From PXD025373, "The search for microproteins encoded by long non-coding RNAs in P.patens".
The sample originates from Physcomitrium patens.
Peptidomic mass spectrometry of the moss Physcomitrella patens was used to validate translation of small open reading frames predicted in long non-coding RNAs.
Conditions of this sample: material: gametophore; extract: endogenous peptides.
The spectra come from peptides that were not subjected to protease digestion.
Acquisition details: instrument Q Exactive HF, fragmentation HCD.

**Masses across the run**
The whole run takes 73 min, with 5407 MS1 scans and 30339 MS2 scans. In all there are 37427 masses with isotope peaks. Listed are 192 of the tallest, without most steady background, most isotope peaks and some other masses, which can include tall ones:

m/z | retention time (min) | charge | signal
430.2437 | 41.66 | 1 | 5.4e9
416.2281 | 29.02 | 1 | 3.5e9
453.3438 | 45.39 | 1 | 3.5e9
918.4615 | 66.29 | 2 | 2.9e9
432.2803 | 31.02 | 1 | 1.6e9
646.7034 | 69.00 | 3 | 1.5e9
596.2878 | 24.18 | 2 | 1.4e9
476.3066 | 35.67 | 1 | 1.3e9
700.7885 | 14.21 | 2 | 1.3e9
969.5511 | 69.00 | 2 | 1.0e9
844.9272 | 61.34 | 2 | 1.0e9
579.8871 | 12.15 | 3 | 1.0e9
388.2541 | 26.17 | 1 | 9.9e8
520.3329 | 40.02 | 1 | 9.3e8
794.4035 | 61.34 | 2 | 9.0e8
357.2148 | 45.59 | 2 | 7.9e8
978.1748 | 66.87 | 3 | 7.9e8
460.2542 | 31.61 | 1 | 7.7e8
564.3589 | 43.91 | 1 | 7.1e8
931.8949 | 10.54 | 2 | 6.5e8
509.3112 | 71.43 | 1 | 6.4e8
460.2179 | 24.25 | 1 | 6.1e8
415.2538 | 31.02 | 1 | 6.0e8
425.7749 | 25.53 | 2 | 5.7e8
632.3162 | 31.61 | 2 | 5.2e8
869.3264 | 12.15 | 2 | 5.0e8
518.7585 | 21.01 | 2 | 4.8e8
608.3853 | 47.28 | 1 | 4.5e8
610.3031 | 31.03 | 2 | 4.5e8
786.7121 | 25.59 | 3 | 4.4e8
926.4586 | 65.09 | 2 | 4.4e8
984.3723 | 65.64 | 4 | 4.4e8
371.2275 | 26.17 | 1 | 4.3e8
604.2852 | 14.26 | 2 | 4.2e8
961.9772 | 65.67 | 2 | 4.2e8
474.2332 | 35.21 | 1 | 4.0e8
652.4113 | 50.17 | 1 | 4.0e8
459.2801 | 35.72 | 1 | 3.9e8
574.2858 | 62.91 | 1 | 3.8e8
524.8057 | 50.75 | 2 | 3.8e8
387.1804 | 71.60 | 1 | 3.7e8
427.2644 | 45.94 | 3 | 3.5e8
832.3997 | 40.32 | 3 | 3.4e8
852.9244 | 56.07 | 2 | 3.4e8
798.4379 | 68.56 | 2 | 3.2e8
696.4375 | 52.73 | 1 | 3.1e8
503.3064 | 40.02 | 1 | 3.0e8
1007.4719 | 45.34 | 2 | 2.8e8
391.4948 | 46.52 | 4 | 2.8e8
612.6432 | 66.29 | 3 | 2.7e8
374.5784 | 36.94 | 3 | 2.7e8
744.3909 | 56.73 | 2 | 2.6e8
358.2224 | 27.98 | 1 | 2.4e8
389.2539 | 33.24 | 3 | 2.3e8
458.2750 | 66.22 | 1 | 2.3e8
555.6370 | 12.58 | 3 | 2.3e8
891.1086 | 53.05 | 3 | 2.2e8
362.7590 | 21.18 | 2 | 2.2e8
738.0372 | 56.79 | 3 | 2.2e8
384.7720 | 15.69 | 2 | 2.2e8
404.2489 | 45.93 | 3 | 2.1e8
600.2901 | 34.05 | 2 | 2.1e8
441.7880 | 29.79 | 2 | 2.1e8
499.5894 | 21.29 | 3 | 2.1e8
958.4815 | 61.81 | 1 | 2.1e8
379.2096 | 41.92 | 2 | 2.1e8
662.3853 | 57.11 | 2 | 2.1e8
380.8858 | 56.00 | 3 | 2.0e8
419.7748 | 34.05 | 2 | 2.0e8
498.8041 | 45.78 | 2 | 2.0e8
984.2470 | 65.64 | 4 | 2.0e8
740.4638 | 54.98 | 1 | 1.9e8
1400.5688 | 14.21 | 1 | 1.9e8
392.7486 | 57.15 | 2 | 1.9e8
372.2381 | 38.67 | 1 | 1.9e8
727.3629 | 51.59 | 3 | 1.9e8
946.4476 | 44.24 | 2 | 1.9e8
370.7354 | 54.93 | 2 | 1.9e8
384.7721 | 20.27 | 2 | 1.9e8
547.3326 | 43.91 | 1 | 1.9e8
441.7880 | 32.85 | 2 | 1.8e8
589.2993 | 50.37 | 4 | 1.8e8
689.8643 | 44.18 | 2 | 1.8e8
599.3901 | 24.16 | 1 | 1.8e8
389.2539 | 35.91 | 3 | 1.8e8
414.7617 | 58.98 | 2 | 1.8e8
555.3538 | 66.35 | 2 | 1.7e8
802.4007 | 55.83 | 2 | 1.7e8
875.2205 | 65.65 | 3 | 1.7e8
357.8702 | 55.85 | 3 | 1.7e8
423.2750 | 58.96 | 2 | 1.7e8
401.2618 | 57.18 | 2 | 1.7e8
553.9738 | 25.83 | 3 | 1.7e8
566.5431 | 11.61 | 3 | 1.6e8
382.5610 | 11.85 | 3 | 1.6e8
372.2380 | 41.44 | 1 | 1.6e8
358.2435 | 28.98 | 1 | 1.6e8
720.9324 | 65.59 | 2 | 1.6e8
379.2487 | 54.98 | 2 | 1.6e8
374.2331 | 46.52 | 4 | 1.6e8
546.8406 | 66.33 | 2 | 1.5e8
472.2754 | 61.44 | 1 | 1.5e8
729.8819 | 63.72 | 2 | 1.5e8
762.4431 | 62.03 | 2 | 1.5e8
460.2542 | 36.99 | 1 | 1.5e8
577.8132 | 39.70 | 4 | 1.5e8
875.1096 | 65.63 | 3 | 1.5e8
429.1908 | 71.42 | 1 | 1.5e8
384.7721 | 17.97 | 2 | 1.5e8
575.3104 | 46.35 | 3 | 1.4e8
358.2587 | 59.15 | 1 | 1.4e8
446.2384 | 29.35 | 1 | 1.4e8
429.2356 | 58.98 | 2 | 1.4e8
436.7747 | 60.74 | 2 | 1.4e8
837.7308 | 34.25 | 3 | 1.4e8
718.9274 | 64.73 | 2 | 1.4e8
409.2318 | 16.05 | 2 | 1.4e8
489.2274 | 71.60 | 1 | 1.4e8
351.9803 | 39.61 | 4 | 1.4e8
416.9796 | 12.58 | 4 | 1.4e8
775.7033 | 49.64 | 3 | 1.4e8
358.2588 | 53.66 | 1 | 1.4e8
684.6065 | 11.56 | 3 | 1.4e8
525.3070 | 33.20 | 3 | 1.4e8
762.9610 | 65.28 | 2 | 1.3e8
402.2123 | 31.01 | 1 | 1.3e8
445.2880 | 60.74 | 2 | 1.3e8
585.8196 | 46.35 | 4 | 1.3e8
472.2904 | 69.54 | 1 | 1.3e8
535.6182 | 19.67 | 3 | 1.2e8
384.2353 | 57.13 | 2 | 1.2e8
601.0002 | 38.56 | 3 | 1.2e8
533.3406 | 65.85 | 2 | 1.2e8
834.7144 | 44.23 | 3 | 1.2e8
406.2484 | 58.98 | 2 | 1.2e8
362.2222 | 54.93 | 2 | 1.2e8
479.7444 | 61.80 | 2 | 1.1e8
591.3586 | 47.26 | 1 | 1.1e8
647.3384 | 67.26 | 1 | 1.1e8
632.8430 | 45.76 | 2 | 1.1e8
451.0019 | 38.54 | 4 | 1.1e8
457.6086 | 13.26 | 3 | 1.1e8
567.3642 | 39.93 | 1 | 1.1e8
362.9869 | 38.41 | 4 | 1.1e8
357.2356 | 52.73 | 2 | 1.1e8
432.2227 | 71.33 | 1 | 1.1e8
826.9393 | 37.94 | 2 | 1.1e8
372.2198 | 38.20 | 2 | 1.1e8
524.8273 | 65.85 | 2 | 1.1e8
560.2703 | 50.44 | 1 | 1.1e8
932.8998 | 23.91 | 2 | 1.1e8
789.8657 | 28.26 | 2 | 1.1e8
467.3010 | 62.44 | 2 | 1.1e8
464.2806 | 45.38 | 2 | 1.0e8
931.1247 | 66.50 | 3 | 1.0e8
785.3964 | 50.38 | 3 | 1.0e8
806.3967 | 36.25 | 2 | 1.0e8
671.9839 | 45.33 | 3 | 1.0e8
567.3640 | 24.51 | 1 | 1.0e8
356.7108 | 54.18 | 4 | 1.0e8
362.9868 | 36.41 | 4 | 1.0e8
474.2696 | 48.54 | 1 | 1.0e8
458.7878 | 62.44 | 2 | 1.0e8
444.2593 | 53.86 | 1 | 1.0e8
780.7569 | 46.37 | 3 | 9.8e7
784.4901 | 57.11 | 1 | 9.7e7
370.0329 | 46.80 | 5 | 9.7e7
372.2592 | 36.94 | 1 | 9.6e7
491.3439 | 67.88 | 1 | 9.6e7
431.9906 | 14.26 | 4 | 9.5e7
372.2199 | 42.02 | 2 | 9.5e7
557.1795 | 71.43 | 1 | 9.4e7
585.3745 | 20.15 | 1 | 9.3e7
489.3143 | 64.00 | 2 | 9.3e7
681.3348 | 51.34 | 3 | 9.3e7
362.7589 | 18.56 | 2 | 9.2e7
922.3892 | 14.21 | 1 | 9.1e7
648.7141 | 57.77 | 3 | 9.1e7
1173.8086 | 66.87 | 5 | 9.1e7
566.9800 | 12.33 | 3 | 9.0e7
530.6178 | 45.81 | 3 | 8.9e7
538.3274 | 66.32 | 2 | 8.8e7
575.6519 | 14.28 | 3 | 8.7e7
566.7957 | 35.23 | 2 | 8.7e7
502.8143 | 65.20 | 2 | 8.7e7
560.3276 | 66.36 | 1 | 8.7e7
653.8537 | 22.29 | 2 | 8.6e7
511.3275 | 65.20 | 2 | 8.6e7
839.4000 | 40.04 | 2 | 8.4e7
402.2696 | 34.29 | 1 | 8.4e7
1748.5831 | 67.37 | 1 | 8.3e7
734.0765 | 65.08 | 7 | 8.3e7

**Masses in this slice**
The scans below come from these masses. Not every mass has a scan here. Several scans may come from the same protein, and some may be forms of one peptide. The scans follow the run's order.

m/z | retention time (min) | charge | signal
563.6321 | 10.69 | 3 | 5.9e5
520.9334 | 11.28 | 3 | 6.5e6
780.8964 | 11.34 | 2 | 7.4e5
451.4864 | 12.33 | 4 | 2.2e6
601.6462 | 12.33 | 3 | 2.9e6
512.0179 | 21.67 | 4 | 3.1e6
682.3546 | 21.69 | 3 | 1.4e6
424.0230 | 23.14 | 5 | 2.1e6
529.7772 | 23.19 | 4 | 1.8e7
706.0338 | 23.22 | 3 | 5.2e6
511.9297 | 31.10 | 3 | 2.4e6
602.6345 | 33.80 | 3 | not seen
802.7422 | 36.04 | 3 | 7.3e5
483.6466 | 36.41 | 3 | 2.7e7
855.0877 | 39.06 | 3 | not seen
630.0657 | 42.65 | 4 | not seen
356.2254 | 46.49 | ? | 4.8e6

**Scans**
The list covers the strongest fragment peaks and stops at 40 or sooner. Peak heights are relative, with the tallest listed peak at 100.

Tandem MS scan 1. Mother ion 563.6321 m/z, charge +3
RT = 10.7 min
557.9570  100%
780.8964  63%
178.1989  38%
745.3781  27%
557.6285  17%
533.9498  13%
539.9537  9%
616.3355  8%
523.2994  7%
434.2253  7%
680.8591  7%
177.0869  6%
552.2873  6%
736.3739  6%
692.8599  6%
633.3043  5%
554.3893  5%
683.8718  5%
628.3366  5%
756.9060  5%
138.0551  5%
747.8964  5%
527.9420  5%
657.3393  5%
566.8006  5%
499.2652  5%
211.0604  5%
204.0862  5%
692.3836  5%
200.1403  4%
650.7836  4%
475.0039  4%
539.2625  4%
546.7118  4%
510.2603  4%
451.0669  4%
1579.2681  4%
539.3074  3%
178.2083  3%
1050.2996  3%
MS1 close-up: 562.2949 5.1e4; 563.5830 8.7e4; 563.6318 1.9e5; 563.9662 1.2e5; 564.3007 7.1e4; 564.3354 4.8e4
Call: KAEEVGEREVKKESA - high
Identified fragments: {"557.96": "precursor-NH3^3", "780.90": "y14^2", "745.38": "y13^2", "557.63": "precursor-H2O^3", "616.34": "y11^2", "434.23": "y4", "680.86": "y12^2", "177.09": "y2", "736.37": "y13-H2O^2", "683.87": "b12-NH3^2", "628.34": "b11^2", "756.91": "b13^2", "747.90": "b13-H2O^2", "566.80": "y10^2", "692.38": "b12^2", "200.14": "b2"}

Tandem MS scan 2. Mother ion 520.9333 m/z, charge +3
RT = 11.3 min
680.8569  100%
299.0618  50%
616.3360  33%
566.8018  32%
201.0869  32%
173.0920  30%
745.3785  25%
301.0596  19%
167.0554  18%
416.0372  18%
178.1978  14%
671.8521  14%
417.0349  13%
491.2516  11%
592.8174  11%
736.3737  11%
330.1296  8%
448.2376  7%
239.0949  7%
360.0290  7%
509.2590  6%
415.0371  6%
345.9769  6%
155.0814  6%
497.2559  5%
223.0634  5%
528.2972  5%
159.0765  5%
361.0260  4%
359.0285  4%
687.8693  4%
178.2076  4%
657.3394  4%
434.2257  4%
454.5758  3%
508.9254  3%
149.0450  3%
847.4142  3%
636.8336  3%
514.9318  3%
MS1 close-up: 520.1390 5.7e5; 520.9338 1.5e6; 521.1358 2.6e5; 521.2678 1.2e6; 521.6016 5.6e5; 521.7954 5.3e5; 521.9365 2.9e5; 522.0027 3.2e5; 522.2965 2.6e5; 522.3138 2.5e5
Compared with scan 1, the neutral mass is about 128.10 Da lighter. Shared peaks include that scan's y4, y10^2, y11^2, y12^2 and y13^2.
Call: AEEVGEREVKKESA - fairly high
Identified fragments: {"680.86": "y12^2", "616.34": "y11^2", "566.80": "y10^2", "201.09": "b2", "173.09": "a2", "745.38": "y13^2", "671.85": "y12-H2O^2", "736.37": "b13^2", "330.13": "b3", "497.26": "y13^3", "159.08": "y2-H2O", "434.23": "y4", "514.93": "precursor-H2O^3"}

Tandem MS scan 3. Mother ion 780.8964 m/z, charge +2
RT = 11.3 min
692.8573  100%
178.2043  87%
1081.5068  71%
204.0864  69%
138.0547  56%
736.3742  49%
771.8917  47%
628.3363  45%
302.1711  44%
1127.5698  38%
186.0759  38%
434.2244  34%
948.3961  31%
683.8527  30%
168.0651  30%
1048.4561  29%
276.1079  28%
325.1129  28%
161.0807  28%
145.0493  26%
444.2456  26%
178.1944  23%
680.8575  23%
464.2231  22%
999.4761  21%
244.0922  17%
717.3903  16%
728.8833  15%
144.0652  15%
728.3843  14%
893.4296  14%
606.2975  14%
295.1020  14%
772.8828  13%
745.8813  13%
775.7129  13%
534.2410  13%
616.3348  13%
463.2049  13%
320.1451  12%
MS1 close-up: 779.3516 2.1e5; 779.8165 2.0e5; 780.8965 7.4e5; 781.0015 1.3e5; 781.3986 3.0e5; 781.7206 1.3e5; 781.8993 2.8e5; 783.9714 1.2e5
Same neutral mass as scan 2, at another charge and at about the same time. Recurring here: scan 2's b13^2, y4, y11^2 and y12^2.
Call: AEEVGEREVKKESA - high
Identified fragments: {"692.86": "b12^2", "736.37": "b13^2", "771.89": "precursor-H2O^2", "628.34": "b11^2", "1127.57": "b10", "434.22": "y4", "683.85": "b12-H2O^2", "680.86": "y12^2", "999.48": "b9", "616.33": "y11^2"}

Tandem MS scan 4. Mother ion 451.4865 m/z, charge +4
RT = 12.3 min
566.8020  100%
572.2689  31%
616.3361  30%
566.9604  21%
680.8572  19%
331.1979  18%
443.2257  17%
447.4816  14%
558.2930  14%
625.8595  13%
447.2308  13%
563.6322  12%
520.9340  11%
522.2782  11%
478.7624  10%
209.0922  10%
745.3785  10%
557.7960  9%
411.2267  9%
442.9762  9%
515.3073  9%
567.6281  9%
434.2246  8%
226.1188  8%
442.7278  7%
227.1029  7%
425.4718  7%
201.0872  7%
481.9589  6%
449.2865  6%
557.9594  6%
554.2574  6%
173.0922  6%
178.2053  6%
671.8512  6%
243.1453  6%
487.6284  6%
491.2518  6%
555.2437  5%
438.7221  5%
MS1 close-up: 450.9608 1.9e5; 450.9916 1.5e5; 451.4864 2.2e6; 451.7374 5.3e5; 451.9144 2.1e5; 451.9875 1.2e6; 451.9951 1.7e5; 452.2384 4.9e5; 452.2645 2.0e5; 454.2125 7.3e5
Against scan 1, the neutral mass is about 114.04 Da heavier. Shared peaks include that scan's y4, y10^2, y11^2, y12^2 and y13^2.
Call: NKAEEVGEREVKKESA - high
Identified fragments: {"566.80": "y10^2", "572.27": "b5", "616.34": "y11^2", "680.86": "y12^2", "331.20": "y6^2", "443.23": "b4", "447.48": "precursor-NH3^4 isotope", "558.29": "y10-NH3^2", "447.23": "precursor-NH3^4", "563.63": "y15^3", "520.93": "y14^3", "745.38": "y13^2", "557.80": "y10-H2O^2", "411.23": "y11^3", "434.22": "y4", "226.12": "b2-NH3", "201.09": "AE internal", "554.26": "b5-H2O", "173.09": "AE-CO internal", "671.85": "y12-H2O^2", "243.15": "b2", "555.24": "b5-NH3"}

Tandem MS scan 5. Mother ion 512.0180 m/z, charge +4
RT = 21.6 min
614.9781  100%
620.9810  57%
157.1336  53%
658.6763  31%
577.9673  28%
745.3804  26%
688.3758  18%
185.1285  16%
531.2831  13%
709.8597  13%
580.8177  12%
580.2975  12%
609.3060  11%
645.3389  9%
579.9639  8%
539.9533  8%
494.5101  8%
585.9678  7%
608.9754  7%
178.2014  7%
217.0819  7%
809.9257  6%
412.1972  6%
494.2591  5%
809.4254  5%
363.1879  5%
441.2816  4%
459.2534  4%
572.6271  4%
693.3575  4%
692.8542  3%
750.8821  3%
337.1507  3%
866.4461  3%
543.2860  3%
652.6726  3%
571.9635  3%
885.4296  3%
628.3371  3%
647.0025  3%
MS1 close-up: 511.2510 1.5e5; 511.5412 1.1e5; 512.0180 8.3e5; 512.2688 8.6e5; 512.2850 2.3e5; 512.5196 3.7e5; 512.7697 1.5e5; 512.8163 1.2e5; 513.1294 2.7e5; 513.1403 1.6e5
Call: ALENKAEEVGEREVKKES - high
Identified fragments: {"620.98": "y16^3", "157.13": "a2", "658.68": "y17^3", "577.97": "y15^3", "745.38": "y13^2", "185.13": "b2", "531.28": "y9^2", "709.86": "y12^2", "580.82": "y10^2", "645.34": "y11^2", "539.95": "y14^3", "217.08": "y2-H2O", "809.93": "y14^2 isotope", "494.26": "y8-NH3^2", "809.43": "y14^2", "363.19": "y3", "866.45": "y15^2", "885.43": "b8"}

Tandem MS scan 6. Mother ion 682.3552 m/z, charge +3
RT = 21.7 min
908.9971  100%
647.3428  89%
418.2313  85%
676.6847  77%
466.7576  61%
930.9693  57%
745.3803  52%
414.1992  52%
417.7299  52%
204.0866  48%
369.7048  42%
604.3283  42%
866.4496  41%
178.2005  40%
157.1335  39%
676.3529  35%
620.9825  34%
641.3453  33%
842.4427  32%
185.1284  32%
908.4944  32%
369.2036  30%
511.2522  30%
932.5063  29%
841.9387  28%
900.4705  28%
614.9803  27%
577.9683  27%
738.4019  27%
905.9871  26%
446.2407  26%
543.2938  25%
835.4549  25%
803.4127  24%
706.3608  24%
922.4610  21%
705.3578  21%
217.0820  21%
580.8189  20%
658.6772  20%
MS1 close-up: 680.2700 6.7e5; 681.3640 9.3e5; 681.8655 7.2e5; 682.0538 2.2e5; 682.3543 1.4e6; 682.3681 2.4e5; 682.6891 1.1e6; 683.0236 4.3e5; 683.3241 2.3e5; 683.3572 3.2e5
The same neutral mass as scan 5, in a different charge state and at about the same time. The peaks in common include that scan's b2, y10^2, y13^2, y15^2, y15^3, y16^3 and y17^3.
Call: ALENKAEEVGEREVKKES - fairly high
Identified fragments: {"676.68": "precursor-NH3^3", "930.97": "y16^2", "745.38": "y13^2", "866.45": "y15^2", "157.13": "a2", "676.35": "precursor-H2O^3", "620.98": "y16^3", "842.44": "b15^2 isotope", "185.13": "b2", "841.94": "b15^2", "577.97": "y15^3", "905.99": "b16^2", "922.46": "y16-NH3^2", "217.08": "y2-H2O", "580.82": "y10^2", "658.68": "y17^3"}

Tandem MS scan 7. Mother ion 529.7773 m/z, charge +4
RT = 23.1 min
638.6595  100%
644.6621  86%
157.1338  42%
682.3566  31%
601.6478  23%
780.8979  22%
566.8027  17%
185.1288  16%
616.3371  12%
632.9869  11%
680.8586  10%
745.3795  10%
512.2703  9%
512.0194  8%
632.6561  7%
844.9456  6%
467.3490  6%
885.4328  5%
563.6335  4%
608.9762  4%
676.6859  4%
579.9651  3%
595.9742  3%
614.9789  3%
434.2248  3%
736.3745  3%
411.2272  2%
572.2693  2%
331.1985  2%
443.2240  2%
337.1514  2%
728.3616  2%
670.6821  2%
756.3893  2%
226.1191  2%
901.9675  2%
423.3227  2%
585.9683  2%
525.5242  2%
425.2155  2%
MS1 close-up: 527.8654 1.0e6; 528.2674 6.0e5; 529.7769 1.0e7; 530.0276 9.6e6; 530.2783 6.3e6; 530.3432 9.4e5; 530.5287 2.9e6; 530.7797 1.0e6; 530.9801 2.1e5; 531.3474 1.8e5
Relative to scan 6, this peptide measures about 71.04 Da heavier. Recurring here: scan 6's b2. Shifted by that mass, divided by the ion's charge: that scan's y10^2 to 616.34 (y11^2 here), y13^2 to 780.90 (y14^2 here), y15^2 to 901.97 (y16^2 here), y15^3 to 601.65 (y16^3 here), y16^3 to 644.66 (y17^3 here).
Call: ALENKAEEVGEREVKKESA - high
Identified fragments: {"644.66": "y17^3", "157.13": "a2", "682.36": "y18^3", "601.65": "y16^3", "780.90": "y14^2", "566.80": "y10^2", "185.13": "b2", "616.34": "y11^2", "680.86": "y12^2", "745.38": "y13^2", "512.27": "y18^4 isotope", "512.02": "y18^4", "844.95": "y15^2", "885.43": "b8", "563.63": "y15^3", "434.22": "y4", "736.37": "y13-H2O^2", "411.23": "y11^3", "331.20": "y6^2", "443.22": "b8^2", "728.36": "b13^2", "756.39": "b7", "901.97": "y16^2", "525.52": "precursor-NH3^4"}

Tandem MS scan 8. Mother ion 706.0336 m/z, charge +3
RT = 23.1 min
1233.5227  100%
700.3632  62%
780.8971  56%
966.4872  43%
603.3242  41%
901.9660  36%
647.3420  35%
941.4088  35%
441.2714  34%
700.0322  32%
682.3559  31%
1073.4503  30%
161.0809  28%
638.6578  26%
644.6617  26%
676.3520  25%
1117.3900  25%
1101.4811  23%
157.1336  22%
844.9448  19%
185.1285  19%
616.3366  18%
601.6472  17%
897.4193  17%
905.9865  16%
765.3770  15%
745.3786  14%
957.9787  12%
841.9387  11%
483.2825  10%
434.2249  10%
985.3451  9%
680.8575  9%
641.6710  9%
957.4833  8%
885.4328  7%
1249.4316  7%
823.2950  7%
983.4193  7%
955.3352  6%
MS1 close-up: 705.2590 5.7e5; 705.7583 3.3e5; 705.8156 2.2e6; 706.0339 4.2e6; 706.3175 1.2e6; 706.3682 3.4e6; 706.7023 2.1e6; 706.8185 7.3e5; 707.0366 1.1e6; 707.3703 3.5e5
Same neutral mass as scan 7, in a different charge state and at about the same time. Shared peaks include scan 7's y12^2, y13^2, y14^2, y15^2, y16^2, y16^3, y17^3 and y18^3.
Call: ALENKAEEVGEREVKKESA - high
Identified fragments: {"700.36": "precursor-NH3^3", "780.90": "y14^2", "966.49": "y17^2", "901.97": "y16^2", "700.03": "precursor-H2O^3", "682.36": "y18^3", "644.66": "y17^3", "157.13": "a2", "844.94": "y15^2", "185.13": "b2", "616.34": "y11^2", "601.65": "y16^3", "905.99": "b16^2", "745.38": "y13^2", "957.98": "y17-NH3^2", "841.94": "b15^2", "434.22": "y4", "680.86": "y12^2", "957.48": "y17-H2O^2", "885.43": "b8"}

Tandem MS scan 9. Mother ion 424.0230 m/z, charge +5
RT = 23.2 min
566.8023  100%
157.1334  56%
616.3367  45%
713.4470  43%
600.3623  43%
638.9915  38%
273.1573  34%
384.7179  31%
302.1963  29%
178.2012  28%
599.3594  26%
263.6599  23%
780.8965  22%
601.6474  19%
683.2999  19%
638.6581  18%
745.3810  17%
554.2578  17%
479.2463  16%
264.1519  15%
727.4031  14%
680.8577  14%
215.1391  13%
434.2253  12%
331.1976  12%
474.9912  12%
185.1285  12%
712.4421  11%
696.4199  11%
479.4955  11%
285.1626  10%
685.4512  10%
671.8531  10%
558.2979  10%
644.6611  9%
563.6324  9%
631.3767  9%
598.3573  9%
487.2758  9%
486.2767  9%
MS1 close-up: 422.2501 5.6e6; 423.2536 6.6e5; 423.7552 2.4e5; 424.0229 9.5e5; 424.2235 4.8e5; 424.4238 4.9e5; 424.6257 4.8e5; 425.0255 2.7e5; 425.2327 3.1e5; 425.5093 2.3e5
Same neutral mass as scan 8, in a different charge state and at about the same time. The peaks in common include that scan's b2, y4, y11^2, y12^2, y13^2, y14^2, y16^3 and y17^3.
Call: ALENKAEEVGEREVKKESA - high
Identified fragments: {"566.80": "y10^2", "157.13": "a2", "616.34": "y11^2", "780.90": "y14^2", "601.65": "y16^3", "745.38": "y13^2", "264.15": "y7^3", "680.86": "y12^2", "434.23": "y4", "331.20": "y6^2", "185.13": "b2", "671.85": "y12-H2O^2", "644.66": "y17^3", "563.63": "y15^3"}

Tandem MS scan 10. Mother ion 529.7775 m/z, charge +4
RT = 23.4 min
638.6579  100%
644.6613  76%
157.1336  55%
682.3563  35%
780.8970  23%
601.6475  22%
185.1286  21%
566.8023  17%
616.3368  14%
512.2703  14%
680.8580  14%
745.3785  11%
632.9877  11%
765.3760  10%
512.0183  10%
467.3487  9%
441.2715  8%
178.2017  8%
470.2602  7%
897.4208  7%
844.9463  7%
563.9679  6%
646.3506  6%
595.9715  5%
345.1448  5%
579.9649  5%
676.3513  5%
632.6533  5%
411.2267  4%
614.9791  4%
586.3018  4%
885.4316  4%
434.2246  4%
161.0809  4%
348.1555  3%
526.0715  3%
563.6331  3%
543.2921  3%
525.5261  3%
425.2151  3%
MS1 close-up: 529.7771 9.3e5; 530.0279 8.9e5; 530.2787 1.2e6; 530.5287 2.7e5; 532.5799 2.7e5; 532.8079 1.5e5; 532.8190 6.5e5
The same precursor as scan 7 and at about the same time. Recurring here: scan 7's y13^2, y14^2, y15^2, y15^3, y16^3, y17^3, y18^3 and y18^4.
Call: ALENKAEEVGEREVKKESA - high
Identified fragments: {"644.66": "y17^3", "157.13": "a2", "682.36": "y18^3", "780.90": "y14^2", "601.65": "y16^3", "185.13": "b2", "566.80": "y10^2", "616.34": "y11^2", "512.27": "y18^4 isotope", "680.86": "y12^2", "745.38": "y13^2", "512.02": "y18^4", "844.95": "y15^2", "563.97": "y15^3 isotope", "676.35": "b18^3", "411.23": "y11^3", "885.43": "b8", "434.22": "y4", "563.63": "y15^3", "525.53": "precursor-NH3^4"}

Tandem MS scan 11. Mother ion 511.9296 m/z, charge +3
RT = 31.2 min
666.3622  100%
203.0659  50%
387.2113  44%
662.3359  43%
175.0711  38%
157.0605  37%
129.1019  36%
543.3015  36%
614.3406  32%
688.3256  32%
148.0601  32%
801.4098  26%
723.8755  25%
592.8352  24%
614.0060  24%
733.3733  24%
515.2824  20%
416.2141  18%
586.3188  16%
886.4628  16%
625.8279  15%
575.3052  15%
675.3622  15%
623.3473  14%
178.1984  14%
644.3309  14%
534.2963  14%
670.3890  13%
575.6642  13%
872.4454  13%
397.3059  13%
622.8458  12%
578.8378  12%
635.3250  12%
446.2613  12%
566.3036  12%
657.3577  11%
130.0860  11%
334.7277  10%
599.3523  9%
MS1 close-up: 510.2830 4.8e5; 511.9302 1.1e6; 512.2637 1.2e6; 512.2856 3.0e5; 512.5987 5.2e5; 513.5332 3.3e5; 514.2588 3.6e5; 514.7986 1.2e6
Call: SDSIRELASEKAVE - high
Identified fragments: {"666.36": "y12^2", "203.07": "b2", "662.34": "y6", "175.07": "a2", "688.33": "b6", "148.06": "y1", "801.41": "b7", "723.88": "y13^2", "733.37": "y7", "416.21": "ASEK internal", "575.31": "y5", "623.35": "y11^2 isotope", "644.33": "b12^2", "872.45": "b8", "622.85": "y11^2", "635.33": "b12-H2O^2", "446.26": "y4", "566.30": "y10^2", "657.36": "y12-H2O^2"}

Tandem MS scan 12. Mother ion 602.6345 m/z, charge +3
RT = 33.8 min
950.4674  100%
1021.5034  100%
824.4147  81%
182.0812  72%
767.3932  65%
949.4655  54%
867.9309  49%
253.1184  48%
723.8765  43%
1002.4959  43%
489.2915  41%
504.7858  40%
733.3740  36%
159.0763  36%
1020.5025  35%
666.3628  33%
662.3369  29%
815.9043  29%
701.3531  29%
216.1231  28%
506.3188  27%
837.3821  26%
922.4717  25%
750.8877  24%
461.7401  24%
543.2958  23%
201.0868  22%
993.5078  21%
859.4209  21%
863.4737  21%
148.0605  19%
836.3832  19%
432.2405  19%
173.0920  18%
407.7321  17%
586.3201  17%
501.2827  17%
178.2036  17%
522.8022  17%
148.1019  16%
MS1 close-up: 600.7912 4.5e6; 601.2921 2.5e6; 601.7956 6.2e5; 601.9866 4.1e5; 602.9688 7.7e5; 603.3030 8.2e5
Compared with scan 11, the neutral mass is about 272.11 Da heavier. The peaks in common include that scan's y1, y6, y7, y12^2 and y13^2.
Call: ASNSDSIRELASEKAVE - high
Identified fragments: {"824.41": "y15^2", "767.39": "y14^2", "867.93": "y16^2", "723.88": "y13^2", "733.37": "y7", "159.08": "b2", "666.36": "y12^2", "662.34": "y6", "815.90": "y15-NH3^2", "859.42": "y16-NH3^2", "148.06": "y1"}

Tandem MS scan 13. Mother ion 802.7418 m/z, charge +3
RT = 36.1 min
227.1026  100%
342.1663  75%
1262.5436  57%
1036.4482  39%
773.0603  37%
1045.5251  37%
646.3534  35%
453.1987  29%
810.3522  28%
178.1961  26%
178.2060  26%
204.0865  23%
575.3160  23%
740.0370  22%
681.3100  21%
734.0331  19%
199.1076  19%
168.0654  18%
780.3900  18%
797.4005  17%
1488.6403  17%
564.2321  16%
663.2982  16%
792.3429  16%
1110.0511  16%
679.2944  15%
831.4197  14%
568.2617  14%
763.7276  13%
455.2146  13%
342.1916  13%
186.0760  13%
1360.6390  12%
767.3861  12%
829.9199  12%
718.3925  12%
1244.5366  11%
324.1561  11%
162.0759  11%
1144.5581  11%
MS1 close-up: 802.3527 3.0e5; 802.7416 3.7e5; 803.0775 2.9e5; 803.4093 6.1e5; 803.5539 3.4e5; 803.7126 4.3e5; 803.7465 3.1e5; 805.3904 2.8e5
Call: ASNSDSIRELASEKAVESSKQVA - low
Identified fragments: {"1045.53": "b20^2", "780.39": "b15^2", "1360.64": "b13", "829.92": "b16^2", "1144.56": "b11"}

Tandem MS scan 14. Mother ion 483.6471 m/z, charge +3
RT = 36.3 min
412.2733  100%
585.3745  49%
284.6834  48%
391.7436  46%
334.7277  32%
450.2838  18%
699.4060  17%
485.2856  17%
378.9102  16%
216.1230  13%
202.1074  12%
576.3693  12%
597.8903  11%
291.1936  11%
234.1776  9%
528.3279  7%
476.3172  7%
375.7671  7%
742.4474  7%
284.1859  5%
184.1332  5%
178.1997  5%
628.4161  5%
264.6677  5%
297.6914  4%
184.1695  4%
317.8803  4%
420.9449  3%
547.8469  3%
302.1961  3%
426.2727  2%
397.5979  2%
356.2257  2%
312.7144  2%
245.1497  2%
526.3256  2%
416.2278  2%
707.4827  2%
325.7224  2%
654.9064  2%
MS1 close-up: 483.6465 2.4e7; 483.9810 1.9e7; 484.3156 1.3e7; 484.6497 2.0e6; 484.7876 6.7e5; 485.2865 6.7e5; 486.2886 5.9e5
Call: no peptide assigned

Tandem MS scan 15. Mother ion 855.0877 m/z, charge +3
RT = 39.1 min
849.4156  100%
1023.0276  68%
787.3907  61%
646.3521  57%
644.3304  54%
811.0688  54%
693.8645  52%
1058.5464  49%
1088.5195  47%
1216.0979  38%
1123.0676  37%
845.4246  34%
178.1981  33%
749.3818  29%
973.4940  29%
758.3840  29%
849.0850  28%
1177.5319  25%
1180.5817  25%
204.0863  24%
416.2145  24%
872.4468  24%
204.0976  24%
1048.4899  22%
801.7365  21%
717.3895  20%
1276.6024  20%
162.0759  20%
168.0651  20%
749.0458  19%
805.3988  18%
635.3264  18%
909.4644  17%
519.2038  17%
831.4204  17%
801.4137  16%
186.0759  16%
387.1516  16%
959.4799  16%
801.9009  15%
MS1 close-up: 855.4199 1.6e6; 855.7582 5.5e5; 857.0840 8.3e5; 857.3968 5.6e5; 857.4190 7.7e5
Against scan 11, the neutral mass is about 1029.47 Da heavier. The peaks in common include that scan's b7, b8 and b12^2. Shifted by that mass: that scan's y1 to 1177.53 (y11 here).
Call: SDSIRELASEKAVESSKQVAEDAN - high
Identified fragments: {"849.42": "precursor-NH3^3", "1023.03": "b19^2", "644.33": "b12^2", "693.86": "b13^2", "1058.55": "b20^2", "1088.52": "b10", "1216.10": "b23^2", "1123.07": "b21^2", "845.42": "b16^2", "749.38": "b14-H2O^2", "973.49": "b18^2", "758.38": "b14^2", "849.09": "precursor-H2O^3", "1177.53": "y11", "1180.58": "b22^2", "416.21": "ASEK internal", "872.45": "b8", "204.10": "y2", "1048.49": "y10", "1276.60": "y12", "635.33": "b12-H2O^2", "909.46": "b17^2", "519.20": "y5", "801.41": "b7", "387.15": "AEDA internal", "959.48": "b9", "801.90": "b15^2"}

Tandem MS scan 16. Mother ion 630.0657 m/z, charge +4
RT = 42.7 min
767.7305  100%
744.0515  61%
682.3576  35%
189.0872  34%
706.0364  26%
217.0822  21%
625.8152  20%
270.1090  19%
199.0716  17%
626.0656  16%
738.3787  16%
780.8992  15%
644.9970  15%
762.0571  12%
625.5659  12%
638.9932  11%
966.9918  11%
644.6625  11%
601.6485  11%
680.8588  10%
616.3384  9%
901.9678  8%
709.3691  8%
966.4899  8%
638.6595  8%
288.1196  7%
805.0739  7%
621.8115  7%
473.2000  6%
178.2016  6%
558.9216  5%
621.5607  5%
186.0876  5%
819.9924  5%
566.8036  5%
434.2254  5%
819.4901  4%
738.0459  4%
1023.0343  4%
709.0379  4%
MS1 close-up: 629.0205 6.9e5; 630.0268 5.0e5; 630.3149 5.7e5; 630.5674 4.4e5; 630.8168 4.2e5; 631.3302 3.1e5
Compared with scan 10, this peptide measures about 401.15 Da heavier. Recurring here: that scan's y4, y10^2, y11^2, y12^2, y14^2, y16^3, y17^3 and y18^3.
Call: DTANALENKAEEVGEREVKKESA - high
Identified fragments: {"767.73": "y21^3", "744.05": "y20^3", "682.36": "y18^3", "189.09": "a2", "706.04": "y19^3", "217.08": "b2", "625.82": "precursor-NH3^4", "270.11": "b3-H2O", "199.07": "b2-H2O", "626.07": "precursor-NH3^4 isotope", "780.90": "y14^2", "645.00": "y17^3 isotope", "625.57": "precursor-H2O^4", "966.99": "y17^2 isotope", "644.66": "y17^3", "601.65": "y16^3", "680.86": "y12^2", "616.34": "y11^2", "901.97": "y16^2", "966.49": "y17^2", "288.12": "b3", "473.20": "b5", "186.09": "AN internal", "566.80": "y10^2", "434.23": "y4", "738.05": "b20^3", "1023.03": "y18^2"}

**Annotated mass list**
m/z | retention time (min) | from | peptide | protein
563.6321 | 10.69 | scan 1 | KAEEVGEREVKKESA | Uncharacterized protein (A9RWJ6)
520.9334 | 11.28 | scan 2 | AEEVGEREVKKESA | Uncharacterized protein (A9RWJ6)
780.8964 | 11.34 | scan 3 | AEEVGEREVKKESA | Uncharacterized protein (A9RWJ6)
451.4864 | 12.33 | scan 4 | NKAEEVGEREVKKESA | Uncharacterized protein (A9RWJ6)
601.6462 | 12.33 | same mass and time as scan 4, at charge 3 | NKAEEVGEREVKKESA | Uncharacterized protein (A9RWJ6)
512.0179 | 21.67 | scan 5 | ALENKAEEVGEREVKKES | Uncharacterized protein (A9RWJ6)
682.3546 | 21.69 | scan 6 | ALENKAEEVGEREVKKES | Uncharacterized protein (A9RWJ6)
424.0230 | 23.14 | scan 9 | ALENKAEEVGEREVKKESA | Uncharacterized protein (A9RWJ6)
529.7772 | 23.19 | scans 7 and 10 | ALENKAEEVGEREVKKESA | Uncharacterized protein (A9RWJ6)
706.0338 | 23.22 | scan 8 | ALENKAEEVGEREVKKESA | Uncharacterized protein (A9RWJ6)
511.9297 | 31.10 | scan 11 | SDSIRELASEKAVE | Uncharacterized protein (A9RWJ6)
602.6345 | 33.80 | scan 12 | ASNSDSIRELASEKAVE | Uncharacterized protein (A9RWJ6)
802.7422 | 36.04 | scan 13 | ASNSDSIRELASEKAVESSKQVA (uncertain) | Uncharacterized protein (A9RWJ6), if the peptide is right
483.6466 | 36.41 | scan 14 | not assigned | -
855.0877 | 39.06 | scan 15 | SDSIRELASEKAVESSKQVAEDAN | Uncharacterized protein (A9RWJ6)
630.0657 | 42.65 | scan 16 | DTANALENKAEEVGEREVKKESA | Uncharacterized protein (A9RWJ6)
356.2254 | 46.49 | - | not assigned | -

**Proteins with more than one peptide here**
- Scans 1, 2, 3, 4, 5, 6, 7, 8, 9, 10, 11, 12, 15 and 16: 9 peptides of Uncharacterized protein (LOC112287449, A9RWJ6). These scans cover residues 61-87 and 155-177 of its 177 residues. Scan 13 may belong here too.